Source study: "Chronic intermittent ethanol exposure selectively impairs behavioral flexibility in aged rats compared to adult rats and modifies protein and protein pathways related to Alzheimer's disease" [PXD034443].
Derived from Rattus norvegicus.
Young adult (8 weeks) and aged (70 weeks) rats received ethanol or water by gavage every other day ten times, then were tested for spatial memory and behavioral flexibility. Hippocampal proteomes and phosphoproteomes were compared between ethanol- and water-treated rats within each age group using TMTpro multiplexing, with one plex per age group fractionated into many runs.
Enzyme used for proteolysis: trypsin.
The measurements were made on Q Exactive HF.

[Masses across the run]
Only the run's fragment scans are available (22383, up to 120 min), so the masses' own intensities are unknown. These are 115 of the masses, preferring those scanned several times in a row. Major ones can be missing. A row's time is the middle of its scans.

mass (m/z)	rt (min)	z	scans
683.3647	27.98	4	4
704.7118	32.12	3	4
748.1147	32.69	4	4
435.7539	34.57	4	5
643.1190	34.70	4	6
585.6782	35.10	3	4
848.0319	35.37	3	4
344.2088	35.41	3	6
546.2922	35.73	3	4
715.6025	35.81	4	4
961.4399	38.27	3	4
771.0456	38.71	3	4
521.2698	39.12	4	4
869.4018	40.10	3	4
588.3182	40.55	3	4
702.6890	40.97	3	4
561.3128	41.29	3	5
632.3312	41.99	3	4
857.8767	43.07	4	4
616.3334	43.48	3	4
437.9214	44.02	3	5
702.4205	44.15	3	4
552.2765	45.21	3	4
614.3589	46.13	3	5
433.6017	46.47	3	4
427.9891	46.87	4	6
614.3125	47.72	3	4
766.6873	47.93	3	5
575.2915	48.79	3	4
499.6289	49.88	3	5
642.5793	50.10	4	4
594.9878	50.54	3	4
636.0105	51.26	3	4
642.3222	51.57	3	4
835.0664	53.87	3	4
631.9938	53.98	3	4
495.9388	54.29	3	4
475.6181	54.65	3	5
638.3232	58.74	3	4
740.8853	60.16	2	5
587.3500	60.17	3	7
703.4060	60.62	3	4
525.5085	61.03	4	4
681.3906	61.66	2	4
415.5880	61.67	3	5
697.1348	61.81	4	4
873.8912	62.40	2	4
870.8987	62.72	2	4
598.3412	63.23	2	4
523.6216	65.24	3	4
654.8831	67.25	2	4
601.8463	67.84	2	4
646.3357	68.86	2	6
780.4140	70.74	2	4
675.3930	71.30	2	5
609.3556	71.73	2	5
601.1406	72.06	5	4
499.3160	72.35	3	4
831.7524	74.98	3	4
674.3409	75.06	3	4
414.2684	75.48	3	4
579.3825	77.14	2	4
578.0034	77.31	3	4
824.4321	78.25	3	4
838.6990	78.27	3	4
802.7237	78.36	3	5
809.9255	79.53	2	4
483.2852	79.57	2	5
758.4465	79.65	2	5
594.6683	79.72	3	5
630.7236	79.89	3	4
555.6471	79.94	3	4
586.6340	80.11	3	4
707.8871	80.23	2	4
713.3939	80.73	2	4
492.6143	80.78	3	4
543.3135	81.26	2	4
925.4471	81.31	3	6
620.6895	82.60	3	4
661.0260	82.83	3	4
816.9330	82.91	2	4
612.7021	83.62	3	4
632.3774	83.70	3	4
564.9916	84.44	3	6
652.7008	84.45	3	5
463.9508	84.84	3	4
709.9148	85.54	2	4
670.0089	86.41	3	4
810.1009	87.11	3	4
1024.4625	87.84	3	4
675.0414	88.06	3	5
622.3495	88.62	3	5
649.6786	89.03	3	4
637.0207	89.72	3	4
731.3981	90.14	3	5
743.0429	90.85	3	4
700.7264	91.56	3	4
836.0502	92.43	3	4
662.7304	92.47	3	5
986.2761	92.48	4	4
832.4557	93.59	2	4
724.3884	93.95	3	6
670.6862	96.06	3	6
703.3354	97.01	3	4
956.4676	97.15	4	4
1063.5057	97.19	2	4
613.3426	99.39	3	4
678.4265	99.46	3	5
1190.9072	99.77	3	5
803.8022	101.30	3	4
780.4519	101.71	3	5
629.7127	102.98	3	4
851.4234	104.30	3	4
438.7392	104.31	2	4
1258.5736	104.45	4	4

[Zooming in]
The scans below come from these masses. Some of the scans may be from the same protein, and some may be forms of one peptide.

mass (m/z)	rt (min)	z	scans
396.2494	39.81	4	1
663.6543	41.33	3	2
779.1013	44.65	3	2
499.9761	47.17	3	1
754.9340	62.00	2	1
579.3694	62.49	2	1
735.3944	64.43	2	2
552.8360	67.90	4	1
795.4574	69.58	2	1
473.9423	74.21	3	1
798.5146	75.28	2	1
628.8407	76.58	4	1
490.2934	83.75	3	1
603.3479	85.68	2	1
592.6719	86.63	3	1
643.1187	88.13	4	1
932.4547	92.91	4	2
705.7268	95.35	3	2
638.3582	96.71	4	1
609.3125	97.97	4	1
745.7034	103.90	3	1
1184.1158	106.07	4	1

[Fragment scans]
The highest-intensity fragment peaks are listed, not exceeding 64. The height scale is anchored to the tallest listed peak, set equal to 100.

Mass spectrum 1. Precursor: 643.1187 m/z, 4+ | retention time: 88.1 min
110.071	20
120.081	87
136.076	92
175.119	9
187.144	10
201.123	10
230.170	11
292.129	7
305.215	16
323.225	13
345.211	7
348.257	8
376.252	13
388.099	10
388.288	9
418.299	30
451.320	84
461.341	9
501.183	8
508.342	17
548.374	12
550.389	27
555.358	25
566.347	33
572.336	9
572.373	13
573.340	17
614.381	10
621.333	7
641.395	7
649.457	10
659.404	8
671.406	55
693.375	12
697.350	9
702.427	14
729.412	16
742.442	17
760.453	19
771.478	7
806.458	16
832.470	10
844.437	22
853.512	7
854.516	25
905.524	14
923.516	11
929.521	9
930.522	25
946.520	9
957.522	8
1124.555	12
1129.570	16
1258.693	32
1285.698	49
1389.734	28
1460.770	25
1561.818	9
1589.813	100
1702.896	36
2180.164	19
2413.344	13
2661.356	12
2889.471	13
Peak labels:
* 120.081 = imm(F)
* 136.076 = imm(Y)
* 305.215 = intact tag
* 451.320 = y1
* 550.389 = y2
* 621.333 = b5-NH3 2+
* 649.457 = y3
* 1258.693 = b5
* 1389.734 = b6
* 1460.770 = b7
* 1561.818 = a8
* 1589.813 = b8
* 1702.896 = b9
Peptide call: (+304.21)-EK(+304.21)YDNMAELFAVVK(+304.21)
Posterior probability: 99%
Could also be: none in contention
Source protein: Vacuolar protein sorting-associated protein 28 homolog (Vps28, B5DEN9)

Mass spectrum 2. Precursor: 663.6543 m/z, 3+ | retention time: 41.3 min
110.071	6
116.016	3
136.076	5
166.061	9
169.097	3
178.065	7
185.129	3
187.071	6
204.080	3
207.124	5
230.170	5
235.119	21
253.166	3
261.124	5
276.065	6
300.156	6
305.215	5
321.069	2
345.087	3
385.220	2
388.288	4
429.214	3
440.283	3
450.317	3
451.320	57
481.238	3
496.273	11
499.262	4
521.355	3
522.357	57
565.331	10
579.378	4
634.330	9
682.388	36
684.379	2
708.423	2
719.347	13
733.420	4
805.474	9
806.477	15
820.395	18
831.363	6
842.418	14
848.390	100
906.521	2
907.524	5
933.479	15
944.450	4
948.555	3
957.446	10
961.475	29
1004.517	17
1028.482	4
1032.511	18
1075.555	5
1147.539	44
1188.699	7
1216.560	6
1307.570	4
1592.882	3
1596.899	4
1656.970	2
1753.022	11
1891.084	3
Peak labels:
* 136.076 = imm(Y)
* 185.129 = LA internal
* 187.071 = GE internal
* 253.166 = b2-NH3
* 276.065 = DC(+57.02) internal
* 300.156 = GEL internal
* 305.215 = intact tag
* 321.069 = C(+57.02)C(+57.02) internal
* 385.220 = b3
* 451.320 = y1
* 481.238 = b8 2+
* 499.262 = b4
* 522.357 = y2
* 682.388 = y3
* 719.347 = b6
* 820.395 = a7
* 831.363 = b7-NH3
* 842.418 = y4
* 848.390 = b7
* 933.479 = a8
* 944.450 = b8-NH3
* 957.446 = y5
* 961.475 = b8
* 1004.517 = a9
* 1028.482 = y6
* 1032.511 = b9
* 1147.539 = b10
* 1307.570 = b11
Peptide call: LRDNYGELADC(+57.02)C(+57.02)AK(+304.21)
Posterior probability: 99%
Could also be: none in contention
Source protein: Albumin (Alb, P02770)

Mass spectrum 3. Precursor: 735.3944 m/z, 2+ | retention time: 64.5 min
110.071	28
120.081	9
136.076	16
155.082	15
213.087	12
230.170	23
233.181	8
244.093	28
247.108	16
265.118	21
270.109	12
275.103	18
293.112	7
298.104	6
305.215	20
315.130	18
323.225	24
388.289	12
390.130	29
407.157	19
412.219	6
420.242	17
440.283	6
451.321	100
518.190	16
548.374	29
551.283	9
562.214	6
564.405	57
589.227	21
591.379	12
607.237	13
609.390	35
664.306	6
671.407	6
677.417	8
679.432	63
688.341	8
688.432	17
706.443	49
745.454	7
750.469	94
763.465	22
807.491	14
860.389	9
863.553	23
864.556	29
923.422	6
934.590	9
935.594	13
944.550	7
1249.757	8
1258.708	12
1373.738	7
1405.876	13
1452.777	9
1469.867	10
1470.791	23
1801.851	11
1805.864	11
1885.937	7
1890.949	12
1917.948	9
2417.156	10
Peak labels:
* 136.076 = imm(Y)
* 244.093 = DQ internal
* 265.118 = a2
* 275.103 = b2-H2O
* 293.112 = b2
* 305.215 = intact tag
* 315.130 = DQA internal
* 390.130 = b3-H2O
* 407.157 = YDQ internal
* 451.321 = y1
* 518.190 = b4-H2O
* 564.405 = y2
* 589.227 = b5-H2O
* 607.237 = b5
* 679.432 = y3
* 750.469 = y4
* 863.553 = y5
* 934.590 = y6
Peptide call: EYDQALADLK(+304.21)
Posterior probability: 99%
Could also be: none in contention
Source protein: Peptidyl-prolyl cis-trans isomerase D (Ppid, Q6DGG0)

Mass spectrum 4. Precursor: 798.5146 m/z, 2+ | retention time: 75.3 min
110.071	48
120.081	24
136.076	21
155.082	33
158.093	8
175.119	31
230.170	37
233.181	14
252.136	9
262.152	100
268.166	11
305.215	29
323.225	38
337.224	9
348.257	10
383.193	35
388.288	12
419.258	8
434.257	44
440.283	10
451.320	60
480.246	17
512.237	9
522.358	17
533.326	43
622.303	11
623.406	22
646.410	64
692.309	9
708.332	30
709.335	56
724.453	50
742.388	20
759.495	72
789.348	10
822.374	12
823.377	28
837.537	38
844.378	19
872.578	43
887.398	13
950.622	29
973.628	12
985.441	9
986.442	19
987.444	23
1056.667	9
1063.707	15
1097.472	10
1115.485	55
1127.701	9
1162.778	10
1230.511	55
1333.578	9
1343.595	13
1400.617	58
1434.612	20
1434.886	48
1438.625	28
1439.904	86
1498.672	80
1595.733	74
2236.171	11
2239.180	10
Peak labels:
* 305.215 = intact tag
* 434.257 = b1
* 451.320 = y1
* 522.358 = y2
* 533.326 = b2
* 623.406 = y3
* 646.410 = b3
* 724.453 = y4
* 759.495 = b4
* 837.537 = y5
* 872.578 = b5
* 950.622 = y6
* 973.628 = b6
* 1056.667 = b7-H2O
* 1063.707 = y7
* 1127.701 = b8-H2O
* 1162.778 = y8
Peptide call: (+304.21)-EVIIITTAK(+304.21)
Posterior probability: 99%
Could also be: none in contention
Source protein: Ankyrin repeat domain 34B (Ankrd34b, D3ZKP1)

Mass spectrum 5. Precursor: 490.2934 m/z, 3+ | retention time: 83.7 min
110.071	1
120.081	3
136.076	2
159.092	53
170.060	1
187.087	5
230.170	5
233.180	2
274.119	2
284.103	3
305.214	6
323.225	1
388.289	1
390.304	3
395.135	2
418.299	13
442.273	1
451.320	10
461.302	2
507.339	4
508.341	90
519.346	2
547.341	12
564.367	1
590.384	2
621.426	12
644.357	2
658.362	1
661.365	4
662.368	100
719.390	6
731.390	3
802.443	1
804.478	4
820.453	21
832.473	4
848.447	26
Peak labels:
* 159.092 = imm(W)
* 305.214 = intact tag
* 390.304 = a1
* 418.299 = b1
* 451.320 = y1
* 508.341 = y2
* 519.346 = a2
* 547.341 = b2
* 621.426 = y3
* 644.357 = b3-H2O
* 662.368 = b3
* 820.453 = a4
* 848.447 = b4
Peptide call: (+304.21)-LEDWLGK(+304.21)
Posterior probability: 99%
Could also be: none in contention
Source protein: Methionine--tRNA ligase, cytoplasmic (Mars1, D3Z941)

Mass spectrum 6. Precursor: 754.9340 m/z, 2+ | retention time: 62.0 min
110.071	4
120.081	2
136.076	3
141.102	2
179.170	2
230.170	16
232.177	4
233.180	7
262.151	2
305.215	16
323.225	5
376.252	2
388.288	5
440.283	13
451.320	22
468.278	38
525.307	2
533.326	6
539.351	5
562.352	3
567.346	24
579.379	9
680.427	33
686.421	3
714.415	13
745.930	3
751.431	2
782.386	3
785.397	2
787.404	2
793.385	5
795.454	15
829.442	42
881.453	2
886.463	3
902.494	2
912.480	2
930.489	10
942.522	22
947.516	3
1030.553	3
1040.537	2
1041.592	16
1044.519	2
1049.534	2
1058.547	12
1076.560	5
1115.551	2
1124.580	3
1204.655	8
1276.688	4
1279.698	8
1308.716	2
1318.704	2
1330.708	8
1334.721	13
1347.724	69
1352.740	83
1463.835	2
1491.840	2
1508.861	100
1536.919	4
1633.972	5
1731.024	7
Peak labels:
* 120.081 = imm(F)
* 136.076 = imm(Y)
* 305.215 = intact tag
* 440.283 = a1
* 451.320 = y1
* 468.278 = b1
* 539.351 = a2
* 562.352 = y2-NH3
* 567.346 = b2
* 579.379 = y2
* 680.427 = y3
* 686.421 = a3
* 714.415 = b3
* 745.930 = precursor-H2O 2+
* 795.454 = y4
* 829.442 = b4
* 902.494 = a5
* 912.480 = b5-H2O
* 930.489 = b5
* 942.522 = y5
* 1030.553 = a6
* 1040.537 = b6-H2O
* 1041.592 = y6
* 1058.547 = b6
* 1508.861 = precursor
Peptide call: (+304.21)-YVFDTQK(+304.21)
Posterior probability: 99%
Could also be: none in contention
Source protein: Selenocysteine-specific elongation factor (Eefsec, A0A8I6AN39)

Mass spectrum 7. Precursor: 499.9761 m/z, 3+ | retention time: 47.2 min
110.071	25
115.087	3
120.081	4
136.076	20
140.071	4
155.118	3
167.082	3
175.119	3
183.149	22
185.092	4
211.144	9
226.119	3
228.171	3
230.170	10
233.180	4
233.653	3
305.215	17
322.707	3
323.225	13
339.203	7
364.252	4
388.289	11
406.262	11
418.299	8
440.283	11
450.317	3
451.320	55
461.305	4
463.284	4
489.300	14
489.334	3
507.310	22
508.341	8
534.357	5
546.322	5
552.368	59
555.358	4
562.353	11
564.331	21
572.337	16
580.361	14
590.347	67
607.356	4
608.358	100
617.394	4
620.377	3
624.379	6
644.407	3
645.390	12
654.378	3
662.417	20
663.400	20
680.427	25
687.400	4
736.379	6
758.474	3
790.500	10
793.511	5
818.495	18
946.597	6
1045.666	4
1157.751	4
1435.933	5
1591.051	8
Peak labels:
* 183.149 = PL-CO internal
* 211.144 = PL internal
* 305.215 = intact tag
* 339.203 = PLQ internal
* 406.262 = b1
* 451.320 = y1
* 489.300 = b2-H2O
* 507.310 = b2
* 534.357 = y2-H2O
* 552.368 = y2
* 580.361 = a3
* 590.347 = b3-H2O
* 608.358 = b3
* 662.417 = y3-H2O
* 663.400 = y3-NH3
* 680.427 = y3
* 687.400 = b4-H2O
* 790.500 = a5
* 793.511 = y4
* 818.495 = b5
Peptide call: (+304.21)-TTTPLQTK(+304.21)
Posterior probability: 99%
Could also be: none in contention
Source protein: Methionine--tRNA ligase, cytoplasmic (Mars1, D3Z941)

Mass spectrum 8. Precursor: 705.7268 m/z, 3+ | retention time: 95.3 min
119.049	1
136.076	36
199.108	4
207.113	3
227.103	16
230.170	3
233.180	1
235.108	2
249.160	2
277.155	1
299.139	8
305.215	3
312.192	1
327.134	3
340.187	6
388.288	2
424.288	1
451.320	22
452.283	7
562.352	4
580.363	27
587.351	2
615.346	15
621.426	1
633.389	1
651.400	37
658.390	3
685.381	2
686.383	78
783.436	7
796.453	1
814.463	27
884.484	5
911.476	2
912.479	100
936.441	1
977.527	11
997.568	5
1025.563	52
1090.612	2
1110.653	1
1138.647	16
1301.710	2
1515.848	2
Peak labels:
* 136.076 = imm(Y)
* 199.108 = PE-CO internal
* 207.113 = YA-CO internal
* 227.103 = PE internal
* 235.108 = YA internal
* 249.160 = LY-CO internal
* 277.155 = LY internal
* 299.139 = YY-CO internal
* 305.215 = intact tag
* 327.134 = YY internal
* 340.187 = PEL internal
* 424.288 = a1
* 451.320 = y1
* 452.283 = b1
* 562.352 = y2-H2O
* 580.363 = y2
* 587.351 = a2
* 615.346 = b2
* 633.389 = y3-H2O
* 651.400 = y3
* 658.390 = a3
* 686.383 = b3
* 783.436 = b4
* 796.453 = y4-H2O
* 814.463 = y4
* 884.484 = a5
* 912.479 = b5
* 977.527 = y5
* 997.568 = a6
* 1025.563 = b6
* 1090.612 = y6
* 1110.653 = a7
* 1138.647 = b7
* 1301.710 = b8
Peptide call: (+304.21)-FYAPELLYYAEK(+304.21)
Posterior probability: 99%
Could also be: none in contention
Source protein: Albumin (Alb, P02770)

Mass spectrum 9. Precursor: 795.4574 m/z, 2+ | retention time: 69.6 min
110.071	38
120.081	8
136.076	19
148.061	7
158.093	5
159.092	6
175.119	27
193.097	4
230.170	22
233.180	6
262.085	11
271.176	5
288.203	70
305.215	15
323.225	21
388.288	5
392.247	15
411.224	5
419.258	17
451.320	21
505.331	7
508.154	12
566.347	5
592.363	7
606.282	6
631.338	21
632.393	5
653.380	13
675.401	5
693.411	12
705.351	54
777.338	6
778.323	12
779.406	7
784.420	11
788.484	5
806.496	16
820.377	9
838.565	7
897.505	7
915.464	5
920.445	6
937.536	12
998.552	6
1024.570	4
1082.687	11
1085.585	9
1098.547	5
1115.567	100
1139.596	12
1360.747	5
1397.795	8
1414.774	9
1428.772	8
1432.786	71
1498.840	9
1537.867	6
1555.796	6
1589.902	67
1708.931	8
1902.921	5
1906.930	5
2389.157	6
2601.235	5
Peak labels:
* 305.215 = intact tag
* 392.247 = b1
* 451.320 = y1
* 505.331 = b2
* 566.347 = y2
* 592.363 = b3
* 653.380 = y3
* 675.401 = b4-H2O
* 693.411 = b4
* 784.420 = y4
* 788.484 = b5-H2O
* 806.496 = b5
* 897.505 = y5
* 937.536 = b6
* 998.552 = y6
* 1024.570 = b7
* 1085.585 = y7
* 1139.596 = b8
* 1589.902 = precursor
Peptide call: (+304.21)-SISTLMSDK(+304.21)
Posterior probability: 99%
Could also be: none in contention
Source protein: Anion exchange protein 2 (Slc4a2, P23347)

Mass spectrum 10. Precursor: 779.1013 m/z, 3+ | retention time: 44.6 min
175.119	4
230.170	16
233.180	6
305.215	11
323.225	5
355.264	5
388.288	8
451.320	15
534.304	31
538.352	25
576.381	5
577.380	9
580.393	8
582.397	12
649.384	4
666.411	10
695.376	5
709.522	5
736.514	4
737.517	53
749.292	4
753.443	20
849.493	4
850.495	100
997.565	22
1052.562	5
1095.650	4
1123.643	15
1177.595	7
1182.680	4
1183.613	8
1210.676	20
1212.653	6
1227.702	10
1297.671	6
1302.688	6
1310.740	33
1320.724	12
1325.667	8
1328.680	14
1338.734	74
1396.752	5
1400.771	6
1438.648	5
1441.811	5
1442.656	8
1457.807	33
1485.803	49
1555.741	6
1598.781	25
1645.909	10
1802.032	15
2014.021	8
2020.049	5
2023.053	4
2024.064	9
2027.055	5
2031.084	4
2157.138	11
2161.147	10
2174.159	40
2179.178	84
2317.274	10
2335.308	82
Peak labels:
* 305.215 = intact tag
* 451.320 = y1
* 538.352 = y2
* 649.384 = y3-NH3
* 666.411 = y3
* 709.522 = a1
* 737.517 = b1
* 749.292 = PC(+57.02)ESQF internal
* 753.443 = y4
* 850.495 = y5
* 997.565 = y6
* 1095.650 = a4
* 1123.643 = b4
* 1182.680 = a5
* 1210.676 = b5
* 1212.653 = y8
* 1310.740 = a6
* 1320.724 = b6-H2O
* 1338.734 = b6
* 1457.807 = a7
* 1485.803 = b7
* 1598.781 = y11
Peptide call: (+304.21)-K(+304.21)PC(+57.02)ESQFPSQSK(+304.21)
Posterior probability: 99%
Could also be: none in contention
Source protein: Microtubule-actin crosslinking factor 1 (Macf1, M9MMM9)

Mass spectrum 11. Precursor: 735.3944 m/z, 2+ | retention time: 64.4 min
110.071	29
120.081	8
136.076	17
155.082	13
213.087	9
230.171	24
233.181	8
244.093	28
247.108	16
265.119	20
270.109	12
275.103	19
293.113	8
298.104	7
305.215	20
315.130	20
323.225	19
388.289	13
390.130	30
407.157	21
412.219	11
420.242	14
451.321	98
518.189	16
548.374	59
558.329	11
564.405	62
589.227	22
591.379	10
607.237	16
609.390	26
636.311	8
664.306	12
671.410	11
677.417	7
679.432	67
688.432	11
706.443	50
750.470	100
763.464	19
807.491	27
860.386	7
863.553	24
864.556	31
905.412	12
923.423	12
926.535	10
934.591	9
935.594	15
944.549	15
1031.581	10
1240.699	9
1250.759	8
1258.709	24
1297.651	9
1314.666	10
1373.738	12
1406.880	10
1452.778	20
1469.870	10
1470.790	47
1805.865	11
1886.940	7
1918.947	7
Same precursor as scan 3 and at about the same time. The peaks in common include scan 3's b2, b5, y1, y2, y3, y4, y5 and y6.
Peak labels:
* 136.076 = imm(Y)
* 265.119 = a2
* 275.103 = b2-H2O
* 293.113 = b2
* 305.215 = intact tag
* 315.130 = DQA internal
* 390.130 = b3-H2O
* 407.157 = YDQ internal
* 451.321 = y1
* 518.189 = b4-H2O
* 564.405 = y2
* 589.227 = b5-H2O
* 607.237 = b5
* 679.432 = y3
* 750.470 = y4
* 863.553 = y5
* 934.591 = y6
Peptide call: EYDQALADLK(+304.21)
Posterior probability: 99%
Could also be: none in contention
Source protein: Peptidyl-prolyl cis-trans isomerase D (Ppid, Q6DGG0)

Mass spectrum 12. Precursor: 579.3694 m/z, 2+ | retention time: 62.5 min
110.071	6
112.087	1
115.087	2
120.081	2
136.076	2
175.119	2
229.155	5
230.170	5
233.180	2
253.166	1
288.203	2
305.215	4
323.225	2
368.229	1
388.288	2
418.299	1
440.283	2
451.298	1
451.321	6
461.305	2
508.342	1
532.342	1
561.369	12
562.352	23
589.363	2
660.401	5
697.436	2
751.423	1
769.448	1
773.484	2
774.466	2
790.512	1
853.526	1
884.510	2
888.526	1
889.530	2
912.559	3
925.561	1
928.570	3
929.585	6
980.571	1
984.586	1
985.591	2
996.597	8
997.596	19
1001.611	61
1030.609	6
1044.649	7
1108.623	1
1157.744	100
Peak labels:
* 112.087 = imm(R-NH3)
* 229.155 = y2
* 305.215 = intact tag
* 368.229 = y3-NH3
* 461.305 = b2
* 532.342 = b3
* 561.369 = a4
* 589.363 = b4
* 660.401 = b5
* 697.436 = y7
* 773.484 = b6
* 912.559 = b7-NH3
* 929.585 = b7
Peptide call: (+304.21)-GVAGALRPL
Posterior probability: 85%
Could also be: none of these [15%]
Source protein: Cytochrome b-c1 complex subunit Rieske, mitochondrial (Uqcrfs1, P20788)

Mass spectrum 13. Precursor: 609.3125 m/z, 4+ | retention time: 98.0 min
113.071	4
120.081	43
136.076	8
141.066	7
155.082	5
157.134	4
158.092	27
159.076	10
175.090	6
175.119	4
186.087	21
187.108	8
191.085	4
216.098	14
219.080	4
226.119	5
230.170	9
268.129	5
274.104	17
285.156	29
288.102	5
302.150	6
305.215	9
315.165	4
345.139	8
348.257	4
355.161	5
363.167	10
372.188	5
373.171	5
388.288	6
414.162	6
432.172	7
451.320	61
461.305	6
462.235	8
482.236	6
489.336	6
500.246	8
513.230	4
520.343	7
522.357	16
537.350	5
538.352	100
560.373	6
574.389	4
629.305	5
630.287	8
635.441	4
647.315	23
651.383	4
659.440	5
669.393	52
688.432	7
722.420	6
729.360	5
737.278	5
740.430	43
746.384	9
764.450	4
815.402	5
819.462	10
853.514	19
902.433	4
Peak labels:
* 120.081 = imm(F)
* 141.066 = SA-H2O internal
* 158.092 = a2
* 159.076 = SA internal
* 186.087 = b2
* 187.108 = VS internal
* 191.085 = SM-CO internal
* 216.098 = SQ internal
* 219.080 = SM internal
* 268.129 = b3-NH3
* 274.104 = SAD internal
* 285.156 = b3
* 305.215 = intact tag
* 315.165 = VSQ internal
* 345.139 = ASAD internal
* 355.161 = b4-NH3
* 363.167 = SQF internal
* 372.188 = b4
* 373.171 = SADV internal
* 451.320 = y1
* 462.235 = VSQF internal
* 482.236 = b5-H2O
* 500.246 = b5
* 520.343 = y2-H2O
* 538.352 = y2
* 629.305 = b6-H2O
* 630.287 = b6-NH3
* 647.315 = b6
* 651.383 = y3-H2O
* 669.393 = y3
* 722.420 = y4-H2O
* 729.360 = b7-NH3
* 740.430 = y4
* 746.384 = b7
* 815.402 = b8-H2O
* 853.514 = y5
* 902.433 = b9-H2O
Peptide call: NAVSQFVSSMSASADVLAMSK(+304.21)
Posterior probability: 99%
Could also be: none in contention
Source protein: Cytochrome b-c1 complex subunit Rieske, mitochondrial (Uqcrfs1, P20788)

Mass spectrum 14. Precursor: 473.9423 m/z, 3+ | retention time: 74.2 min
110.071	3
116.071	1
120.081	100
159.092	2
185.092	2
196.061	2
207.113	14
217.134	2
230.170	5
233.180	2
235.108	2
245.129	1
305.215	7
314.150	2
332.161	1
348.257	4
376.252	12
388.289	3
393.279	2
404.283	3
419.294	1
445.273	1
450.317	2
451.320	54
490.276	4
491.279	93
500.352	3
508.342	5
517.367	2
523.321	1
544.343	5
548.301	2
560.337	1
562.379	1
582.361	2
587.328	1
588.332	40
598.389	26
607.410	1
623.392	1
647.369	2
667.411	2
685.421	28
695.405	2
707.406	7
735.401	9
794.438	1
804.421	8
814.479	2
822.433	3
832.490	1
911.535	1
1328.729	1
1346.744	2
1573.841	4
Peak labels:
* 120.081 = imm(F)
* 207.113 = FS-CO internal
* 217.134 = PF-CO internal
* 235.108 = FS internal
* 245.129 = PF internal
* 305.215 = intact tag
* 314.150 = PFS-H2O internal
* 332.161 = PFS internal
* 348.257 = a1
* 376.252 = b1
* 451.320 = y1
* 491.279 = b2
* 560.337 = a3
* 588.332 = b3
* 598.389 = y2
* 667.411 = y3-H2O
* 685.421 = y3
* 707.406 = a4
* 735.401 = b4
* 794.438 = a5
* 804.421 = b5-H2O
* 814.479 = y4-H2O
* 822.433 = b5
* 832.490 = y4
* 911.535 = y5-H2O
Peptide call: (+304.21)-ADPFSFK(+304.21)
Posterior probability: 99%
Could also be: none in contention
Source protein: mitogen-activated protein kinase kinase kinase (Map3k5, A0A8I6AEL0)

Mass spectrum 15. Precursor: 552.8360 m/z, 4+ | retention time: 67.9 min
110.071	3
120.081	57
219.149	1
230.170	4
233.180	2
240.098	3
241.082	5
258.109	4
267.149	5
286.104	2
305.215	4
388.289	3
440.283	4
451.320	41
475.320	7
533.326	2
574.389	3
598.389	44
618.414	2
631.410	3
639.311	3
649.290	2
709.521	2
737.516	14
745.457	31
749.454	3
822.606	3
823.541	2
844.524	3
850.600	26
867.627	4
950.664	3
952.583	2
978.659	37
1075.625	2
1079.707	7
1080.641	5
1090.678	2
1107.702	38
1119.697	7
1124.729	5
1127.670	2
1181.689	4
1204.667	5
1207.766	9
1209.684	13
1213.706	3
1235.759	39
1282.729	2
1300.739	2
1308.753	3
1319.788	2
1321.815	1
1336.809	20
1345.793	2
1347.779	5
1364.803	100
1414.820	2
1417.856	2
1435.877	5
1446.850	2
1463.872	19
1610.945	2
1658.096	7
Peak labels:
* 120.081 = imm(F)
* 240.098 = QE-H2O internal
* 258.109 = QE internal
* 305.215 = intact tag
* 451.320 = y1
* 598.389 = y2
* 709.521 = a1
* 737.516 = b1
* 745.457 = y3
* 822.606 = a2
* 844.524 = y4
* 850.600 = b2
* 950.664 = a3
* 978.659 = b3
* 1079.707 = a4
* 1090.678 = b4-NH3
* 1107.702 = b4
* 1207.766 = a5
* 1235.759 = b5
* 1336.809 = a6
* 1347.779 = b6-NH3
* 1364.803 = b6
* 1435.877 = a7
* 1446.850 = b7-NH3
* 1463.872 = b7
* 1610.945 = b8
Peptide call: (+304.21)-K(+304.21)LQEQEVFFK(+304.21)
Posterior probability: 99%
Could also be: none in contention
Source protein: STE20-like serine/threonine-protein kinase (Slk, O08815)

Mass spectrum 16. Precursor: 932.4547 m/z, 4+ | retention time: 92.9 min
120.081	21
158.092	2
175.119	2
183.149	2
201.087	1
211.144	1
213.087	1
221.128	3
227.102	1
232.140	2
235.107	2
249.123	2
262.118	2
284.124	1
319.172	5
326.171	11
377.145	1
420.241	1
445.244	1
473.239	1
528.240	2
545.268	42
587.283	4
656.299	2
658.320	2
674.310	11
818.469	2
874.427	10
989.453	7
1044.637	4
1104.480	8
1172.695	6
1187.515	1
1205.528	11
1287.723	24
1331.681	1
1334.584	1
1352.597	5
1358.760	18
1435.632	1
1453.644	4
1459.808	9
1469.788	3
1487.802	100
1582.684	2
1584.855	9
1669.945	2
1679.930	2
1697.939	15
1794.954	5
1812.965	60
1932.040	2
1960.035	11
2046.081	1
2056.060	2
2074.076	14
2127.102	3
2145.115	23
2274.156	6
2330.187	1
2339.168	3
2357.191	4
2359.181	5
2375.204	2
Peak labels:
* 120.081 = imm(F)
* 158.092 = y1-NH3
* 175.119 = y1
* 183.149 = PL-CO internal
* 201.087 = AE internal
* 211.144 = PL internal
* 221.128 = TF-CO internal
* 227.102 = EP internal
* 232.140 = y2
* 249.123 = TF internal
* 262.118 = FN internal
* 319.172 = y3
* 326.171 = PLD internal
* 377.145 = DFN internal
* 420.241 = b1
* 473.239 = PLDF internal
* 528.240 = y5-NH3
* 545.268 = y5
* 587.283 = PLDFN internal
* 656.299 = y6-H2O
* 658.320 = PLDFNA internal
* 674.310 = y6
* 818.469 = b4
* 874.427 = y8
* 989.453 = y9
* 1044.637 = b6
* 1104.480 = y10
* 1172.695 = b7
* 1187.515 = y11-H2O
* 1205.528 = y11
* 1287.723 = b8
* 1334.584 = y12-H2O
* 1352.597 = y12
* 1358.760 = b9
* 1435.632 = y13-H2O
* 1453.644 = y13
* 1459.808 = a10
* 1469.788 = b10-H2O
* 1487.802 = b10
* 1582.684 = y14
* 1584.855 = b11
* 1669.945 = a12
* 1679.930 = b12-H2O
* 1697.939 = b12
* 1794.954 = b13-H2O
* 1812.965 = b13
* 1932.040 = a14
* 1960.035 = b14
* 2046.081 = a15
* 2056.060 = b15-H2O
* 2074.076 = b15
* 2127.102 = b16-H2O
* 2145.115 = b16
* 2274.156 = b17
* 2357.191 = b18-H2O
* 2375.204 = b18
Peptide call: (+304.21)-DRIELLQDAEPLDFNAETFTDDSLEPESGR
Posterior probability: 99%
Could also be: none in contention
Source protein: LMBR1 domain containing 2 (Lmbrd2, D3ZUP8)

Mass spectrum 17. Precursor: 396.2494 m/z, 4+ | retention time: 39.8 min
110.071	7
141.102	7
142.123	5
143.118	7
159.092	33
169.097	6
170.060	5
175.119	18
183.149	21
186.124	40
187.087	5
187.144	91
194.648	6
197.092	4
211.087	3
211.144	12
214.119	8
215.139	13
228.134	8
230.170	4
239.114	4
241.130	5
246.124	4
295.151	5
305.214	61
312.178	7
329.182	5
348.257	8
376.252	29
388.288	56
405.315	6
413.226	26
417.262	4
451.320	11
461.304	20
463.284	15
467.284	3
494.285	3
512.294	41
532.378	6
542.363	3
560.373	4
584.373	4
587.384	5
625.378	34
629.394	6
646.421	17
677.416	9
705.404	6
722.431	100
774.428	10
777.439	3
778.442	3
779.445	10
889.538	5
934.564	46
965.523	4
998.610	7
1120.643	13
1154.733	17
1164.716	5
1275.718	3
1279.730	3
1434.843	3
Peak labels:
* 110.071 = imm(H)
* 175.119 = y1
* 187.144 = a2
* 215.139 = b2
* 295.151 = y2-NH3
* 305.214 = intact tag
* 312.178 = y2
* 329.182 = b3
* 413.226 = y3
* 494.285 = y4-H2O
* 512.294 = y4
* 625.378 = y5
* 646.421 = NVK(+304.21) internal
* 705.404 = y6-NH3
* 722.431 = y6
* 1154.733 = y7
Peptide call: TLNVK(+304.21)PLVTHR
Posterior probability: 99%
Could also be: none in contention
Source protein: Sorbitol dehydrogenase (Sord, P27867)

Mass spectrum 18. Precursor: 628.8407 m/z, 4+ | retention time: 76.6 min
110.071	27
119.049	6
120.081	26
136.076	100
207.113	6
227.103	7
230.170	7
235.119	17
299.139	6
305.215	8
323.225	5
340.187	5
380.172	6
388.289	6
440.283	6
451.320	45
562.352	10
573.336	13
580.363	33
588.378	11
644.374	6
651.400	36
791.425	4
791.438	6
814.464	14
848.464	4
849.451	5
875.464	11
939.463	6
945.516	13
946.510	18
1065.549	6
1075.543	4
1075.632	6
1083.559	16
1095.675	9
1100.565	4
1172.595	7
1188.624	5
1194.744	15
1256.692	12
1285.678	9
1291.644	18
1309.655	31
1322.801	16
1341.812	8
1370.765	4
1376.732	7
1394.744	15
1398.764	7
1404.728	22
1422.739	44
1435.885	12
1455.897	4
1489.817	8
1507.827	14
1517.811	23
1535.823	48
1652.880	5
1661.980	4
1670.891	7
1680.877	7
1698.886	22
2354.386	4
Against scan 8, this peptide measures about 397.18 Da heavier. Recurring here: scan 8's y1, y2, y3 and y4. Moved by the same mass: scan 8's b1 to 849.451 (b4 here), b3 to 1083.559 (b6 here), b5 to 1309.655 (b8 here), b6 to 1422.739 (b9 here), b7 to 1535.823 (b10 here).
Peak labels:
* 110.071 = imm(H)
* 120.081 = imm(F)
* 136.076 = imm(Y)
* 227.103 = PE internal
* 305.215 = intact tag
* 340.187 = PEL internal
* 451.320 = y1
* 562.352 = y2-H2O
* 580.363 = y2
* 651.400 = y3
* 814.464 = y4
* 849.451 = b4
* 1065.549 = b6-H2O
* 1083.559 = b6
* 1291.644 = b8-H2O
* 1309.655 = b8
* 1394.744 = a9
* 1404.728 = b9-H2O
* 1422.739 = b9
* 1507.827 = a10
* 1517.811 = b10-H2O
* 1535.823 = b10
* 1670.891 = a11
* 1680.877 = b11-H2O
* 1698.886 = b11
Peptide call: (+304.21)-HPYFYAPELLYYAEK(+304.21)
Posterior probability: 99%
Could also be: none in contention
Source protein: Albumin (Alb, P02770)

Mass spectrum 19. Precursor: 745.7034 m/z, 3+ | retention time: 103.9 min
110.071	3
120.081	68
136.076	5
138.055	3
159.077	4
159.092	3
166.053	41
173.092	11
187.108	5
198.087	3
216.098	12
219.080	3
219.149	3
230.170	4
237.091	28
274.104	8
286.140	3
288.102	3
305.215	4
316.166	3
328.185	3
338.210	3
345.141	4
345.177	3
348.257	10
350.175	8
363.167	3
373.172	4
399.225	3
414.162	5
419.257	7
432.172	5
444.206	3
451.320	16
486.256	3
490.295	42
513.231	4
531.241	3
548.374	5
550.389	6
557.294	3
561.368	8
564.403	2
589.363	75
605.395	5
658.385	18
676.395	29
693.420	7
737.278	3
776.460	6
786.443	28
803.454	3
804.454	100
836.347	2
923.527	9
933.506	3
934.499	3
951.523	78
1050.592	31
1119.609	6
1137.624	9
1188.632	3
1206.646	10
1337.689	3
Peak labels:
* 120.081 = imm(F)
* 159.077 = SA internal
* 166.053 = y1
* 173.092 = y2-CH4SO
* 187.108 = VS internal
* 198.087 = SQ-H2O internal
* 216.098 = SQ internal
* 219.080 = y2-H2O
* 237.091 = y2
* 274.104 = SAD internal
* 286.140 = ADV internal
* 305.215 = intact tag
* 328.185 = DVL internal
* 345.141 = ASAD internal
* 350.175 = y3
* 363.167 = SQF internal
* 373.172 = SADV internal
* 399.225 = ADVL internal
* 419.257 = b1
* 490.295 = b2
* 561.368 = a3
* 589.363 = b3
* 658.385 = b4-H2O
* 676.395 = b4
* 776.460 = a5
* 786.443 = b5-H2O
* 804.454 = b5
* 923.527 = a6
* 933.506 = b6-H2O
* 934.499 = b6-NH3
* 951.523 = b6
* 1050.592 = b7
* 1119.609 = b8-H2O
* 1137.624 = b8
* 1206.646 = b9-H2O
* 1337.689 = b10-H2O
Peptide call: (+304.21)-NAVSQFVSSMSASADVLAM(+15.99)
Posterior probability: 99%
Could also be: none in contention
Source protein: Cytochrome b-c1 complex subunit Rieske, mitochondrial (Uqcrfs1, P20788)

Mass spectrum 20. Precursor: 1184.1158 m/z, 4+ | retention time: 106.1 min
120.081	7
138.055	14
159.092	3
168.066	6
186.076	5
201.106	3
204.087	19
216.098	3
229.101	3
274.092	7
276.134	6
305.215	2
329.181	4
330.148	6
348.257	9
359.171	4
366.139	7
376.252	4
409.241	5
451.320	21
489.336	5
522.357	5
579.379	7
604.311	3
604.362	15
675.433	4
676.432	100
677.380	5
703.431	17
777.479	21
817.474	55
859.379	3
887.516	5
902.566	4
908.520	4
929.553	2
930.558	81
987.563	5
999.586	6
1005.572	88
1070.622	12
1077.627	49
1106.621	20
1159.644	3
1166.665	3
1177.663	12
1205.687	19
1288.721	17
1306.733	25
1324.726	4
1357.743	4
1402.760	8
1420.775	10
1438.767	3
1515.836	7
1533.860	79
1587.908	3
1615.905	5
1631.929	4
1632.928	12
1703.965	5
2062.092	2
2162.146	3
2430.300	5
Peak labels:
* 120.081 = imm(F)
* 159.092 = imm(W)
* 201.106 = PM-CO internal
* 216.098 = TN internal
* 229.101 = PM internal
* 276.134 = FQ internal
* 305.215 = intact tag
* 329.181 = TNL internal
* 330.148 = TPM internal
* 348.257 = a1
* 376.252 = b1
* 451.320 = y1
* 489.336 = b2
* 522.357 = y2
* 579.379 = y3
* 604.362 = b3
* 675.433 = a4
* 676.432 = y4
* 703.431 = b4
* 777.479 = y5
* 817.474 = b5
* 902.566 = a6
* 908.520 = y6
* 930.558 = b6
* 987.563 = y7-H2O
* 1005.572 = y7
* 1077.627 = b7
* 1106.621 = y8
* 1159.644 = y9-H2O
* 1177.663 = y9
* 1205.687 = b8
* 1288.721 = b9-H2O
* 1306.733 = b9
* 1324.726 = y10
* 1402.760 = b10-H2O
* 1420.775 = b10
* 1438.767 = y11
* 1515.836 = b11-H2O
* 1533.860 = b11
* 1615.905 = b12-NH3
* 1632.928 = b12
* 1703.965 = b13
* 2062.092 = y16-H2O
* 2162.146 = b18
Peptide call: (+304.21)-ALDVNIFQTNLVASGANESEIYIWDLNNFATPMTPGAK(+304.21)
Posterior probability: 99%
Could also be: none in contention
Source protein: Protein transport protein Sec31A (Sec31a, Q9Z2Q1)

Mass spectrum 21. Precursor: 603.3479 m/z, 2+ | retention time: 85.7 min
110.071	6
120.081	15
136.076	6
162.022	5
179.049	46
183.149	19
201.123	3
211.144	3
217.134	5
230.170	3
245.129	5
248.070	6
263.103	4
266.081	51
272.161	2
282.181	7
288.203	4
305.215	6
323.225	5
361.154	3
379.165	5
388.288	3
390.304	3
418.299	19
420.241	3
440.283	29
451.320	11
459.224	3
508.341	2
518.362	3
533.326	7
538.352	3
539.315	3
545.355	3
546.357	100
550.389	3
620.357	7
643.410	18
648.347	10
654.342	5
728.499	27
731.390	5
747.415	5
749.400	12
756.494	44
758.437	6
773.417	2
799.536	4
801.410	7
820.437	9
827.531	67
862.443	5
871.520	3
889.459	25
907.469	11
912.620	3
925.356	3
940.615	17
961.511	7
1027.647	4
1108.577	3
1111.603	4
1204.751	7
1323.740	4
Peak labels:
* 179.049 = y1
* 183.149 = PI-CO internal
* 201.123 = LS internal
* 211.144 = PI internal
* 248.070 = y2-H2O
* 266.081 = y2
* 272.161 = ALS internal
* 282.181 = PIA internal
* 305.215 = intact tag
* 361.154 = y3-H2O
* 379.165 = y3
* 390.304 = a1
* 418.299 = b1
* 518.362 = a2
* 546.357 = b2
* 643.410 = b3
* 728.499 = a4
* 756.494 = b4
* 799.536 = a5
* 827.531 = b5
* 912.620 = a6
* 940.615 = b6
* 1027.647 = b7
Peptide call: (+304.21)-LQPIALSC(+57.02)
Posterior probability: 99%
Could also be: none in contention
Source protein: Peptidyl-prolyl cis-trans isomerase D (Ppid, Q6DGG0)

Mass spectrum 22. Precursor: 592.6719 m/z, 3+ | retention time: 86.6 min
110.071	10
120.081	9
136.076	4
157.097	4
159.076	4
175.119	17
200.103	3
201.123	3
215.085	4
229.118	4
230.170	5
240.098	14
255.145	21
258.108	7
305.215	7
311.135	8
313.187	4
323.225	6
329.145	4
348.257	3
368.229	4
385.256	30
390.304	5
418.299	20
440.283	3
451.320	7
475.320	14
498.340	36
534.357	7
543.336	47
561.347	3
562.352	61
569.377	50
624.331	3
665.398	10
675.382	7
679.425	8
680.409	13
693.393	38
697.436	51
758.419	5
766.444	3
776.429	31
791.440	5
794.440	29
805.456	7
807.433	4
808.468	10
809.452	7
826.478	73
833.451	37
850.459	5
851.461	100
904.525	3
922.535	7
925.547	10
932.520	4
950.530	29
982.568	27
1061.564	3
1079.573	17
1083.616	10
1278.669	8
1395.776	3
Peak labels:
* 157.097 = GV internal
* 159.076 = TG internal
* 175.119 = y1
* 200.103 = QA internal
* 201.123 = VE-CO internal
* 229.118 = VE internal
* 240.098 = EQ-H2O internal
* 255.145 = y2-NH3
* 258.108 = EQ internal
* 305.215 = intact tag
* 311.135 = EQA-H2O internal
* 313.187 = QAL internal
* 329.145 = EQA internal
* 368.229 = y3-NH3
* 385.256 = y3
* 390.304 = a1
* 418.299 = b1
* 475.320 = b2
* 498.340 = y4
* 534.357 = a3
* 562.352 = b3
* 569.377 = y5
* 665.398 = a4
* 675.382 = b4-H2O
* 680.409 = y6-NH3
* 693.393 = b4
* 697.436 = y6
* 766.444 = a5
* 776.429 = b5-H2O
* 794.440 = b5
* 808.468 = y7-H2O
* 809.452 = y7-NH3
* 826.478 = y7
* 833.451 = b6-H2O
* 851.461 = b6
* 922.535 = a7
* 925.547 = y8
* 932.520 = b7-H2O
* 950.530 = b7
* 982.568 = y9
* 1061.564 = b8-H2O
* 1079.573 = b8
* 1083.616 = y10
* 1278.669 = b10
Peptide call: (+304.21)-IGSMTGVEQALLPR
Posterior probability: 99%
Could also be: none in contention
Source protein: Anion exchange protein 2 (Slc4a2, P23347)

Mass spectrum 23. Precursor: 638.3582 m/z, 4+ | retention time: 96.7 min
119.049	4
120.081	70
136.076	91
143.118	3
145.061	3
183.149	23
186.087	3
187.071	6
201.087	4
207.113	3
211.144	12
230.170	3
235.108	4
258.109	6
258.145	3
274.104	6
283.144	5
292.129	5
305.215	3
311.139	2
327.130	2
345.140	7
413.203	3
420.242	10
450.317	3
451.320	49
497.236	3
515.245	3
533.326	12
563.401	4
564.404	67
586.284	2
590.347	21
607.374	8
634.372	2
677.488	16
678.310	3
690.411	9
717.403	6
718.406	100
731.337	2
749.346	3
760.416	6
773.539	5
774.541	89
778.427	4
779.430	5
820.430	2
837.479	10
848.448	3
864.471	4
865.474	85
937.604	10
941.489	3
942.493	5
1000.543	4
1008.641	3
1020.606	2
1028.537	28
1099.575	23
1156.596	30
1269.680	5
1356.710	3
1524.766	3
Peak labels:
* 120.081 = imm(F)
* 136.076 = imm(Y)
* 145.061 = SG internal
* 183.149 = PI-CO internal
* 186.087 = GQ internal
* 187.071 = GE internal
* 201.087 = EA internal
* 207.113 = YA-CO internal
* 211.144 = PI internal
* 235.108 = YA internal
* 258.109 = GEA internal
* 258.145 = GLS internal
* 274.104 = SGE internal
* 283.144 = FY-CO internal
* 292.129 = YAG internal
* 305.215 = intact tag
* 311.139 = FY internal
* 345.140 = SGEA internal
* 420.242 = b1
* 451.320 = y1
* 533.326 = b2
* 564.404 = y2
* 590.347 = b3
* 677.488 = y3
* 690.411 = a4
* 718.406 = b4
* 774.541 = y4
* 837.479 = a5
* 848.448 = b5-NH3
* 865.474 = b5
* 937.604 = y5
* 1000.543 = y16-H2O 2+
* 1008.641 = y6
* 1028.537 = b6
* 1099.575 = b7
* 1156.596 = b8
* 1269.680 = b9
* 1356.710 = b10
* 1524.766 = b12-H2O
Peptide call: (+304.21)-DLGQFYAGLSGEAYPIIK(+304.21)
Posterior probability: 99%
Could also be: none in contention
Source protein: RCG25289 (Epm2aip1, A6I3J2)

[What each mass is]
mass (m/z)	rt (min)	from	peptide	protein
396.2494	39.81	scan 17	TLNVK(+304.21)PLVTHR	Sord
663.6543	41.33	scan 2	LRDNYGELADC(+57.02)C(+57.02)AK(+304.21)	Alb
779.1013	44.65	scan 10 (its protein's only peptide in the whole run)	(+304.21)-K(+304.21)PC(+57.02)ESQFPSQSK(+304.21)	Macf1 (rests on one peptide)
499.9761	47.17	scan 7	(+304.21)-TTTPLQTK(+304.21)	Mars1
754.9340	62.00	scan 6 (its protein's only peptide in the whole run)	(+304.21)-YVFDTQK(+304.21)	Eefsec (rests on one peptide)
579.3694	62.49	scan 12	(+304.21)-GVAGALRPL	Uqcrfs1
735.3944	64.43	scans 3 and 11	EYDQALADLK(+304.21)	Ppid
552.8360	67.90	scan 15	(+304.21)-K(+304.21)LQEQEVFFK(+304.21)	Slk
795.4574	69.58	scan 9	(+304.21)-SISTLMSDK(+304.21)	Slc4a2
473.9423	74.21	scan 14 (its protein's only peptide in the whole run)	(+304.21)-ADPFSFK(+304.21)	Map3k5 (rests on one peptide)
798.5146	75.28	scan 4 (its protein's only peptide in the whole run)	(+304.21)-EVIIITTAK(+304.21)	Ankrd34b (rests on one peptide)
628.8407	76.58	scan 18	(+304.21)-HPYFYAPELLYYAEK(+304.21)	Alb
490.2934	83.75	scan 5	(+304.21)-LEDWLGK(+304.21)	Mars1
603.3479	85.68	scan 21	(+304.21)-LQPIALSC(+57.02)	Ppid
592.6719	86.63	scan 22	(+304.21)-IGSMTGVEQALLPR	Slc4a2
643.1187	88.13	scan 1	(+304.21)-EK(+304.21)YDNMAELFAVVK(+304.21)	Vps28
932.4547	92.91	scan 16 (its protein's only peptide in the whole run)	(+304.21)-DRIELLQDAEPLDFNAETFTDDSLEPESGR	Lmbrd2 (rests on one peptide)
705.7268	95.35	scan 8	(+304.21)-FYAPELLYYAEK(+304.21)	Alb
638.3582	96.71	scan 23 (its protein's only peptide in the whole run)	(+304.21)-DLGQFYAGLSGEAYPIIK(+304.21)	Epm2aip1 (rests on one peptide)
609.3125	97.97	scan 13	NAVSQFVSSMSASADVLAMSK(+304.21)	Uqcrfs1
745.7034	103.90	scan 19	(+304.21)-NAVSQFVSSMSASADVLAM(+15.99)	Uqcrfs1
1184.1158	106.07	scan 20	(+304.21)-ALDVNIFQTNLVASGANESEIYIWDLNNFATPMTPGAK(+304.21)	Sec31a

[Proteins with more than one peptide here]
- Scans 2, 8 and 18: 3 peptides of Albumin (Alb, P02770). These scans cover residues 104-117 and 170-184 of its 608 residues.
- Scans 3, 11 and 21: 2 peptides of Peptidyl-prolyl cis-trans isomerase D (Ppid, Q6DGG0). These scans cover residues 268-275 and 322-331 of its 370 residues.
- Scans 5 and 7: 2 peptides of Methionine--tRNA ligase, cytoplasmic (Mars1, D3Z941). These scans cover residues 359-366 and 463-469 of its 979 residues.
- Scans 9 and 22: 2 peptides of Anion exchange protein 2 (Slc4a2, P23347). These scans cover residues 238-251 and 572-580 of its 1234 residues.
- Scans 12, 13 and 19: 3 peptides of Cytochrome b-c1 complex subunit Rieske, mitochondrial (Uqcrfs1, P20788). These scans cover residues 21-29 and 131-151 of its 274 residues.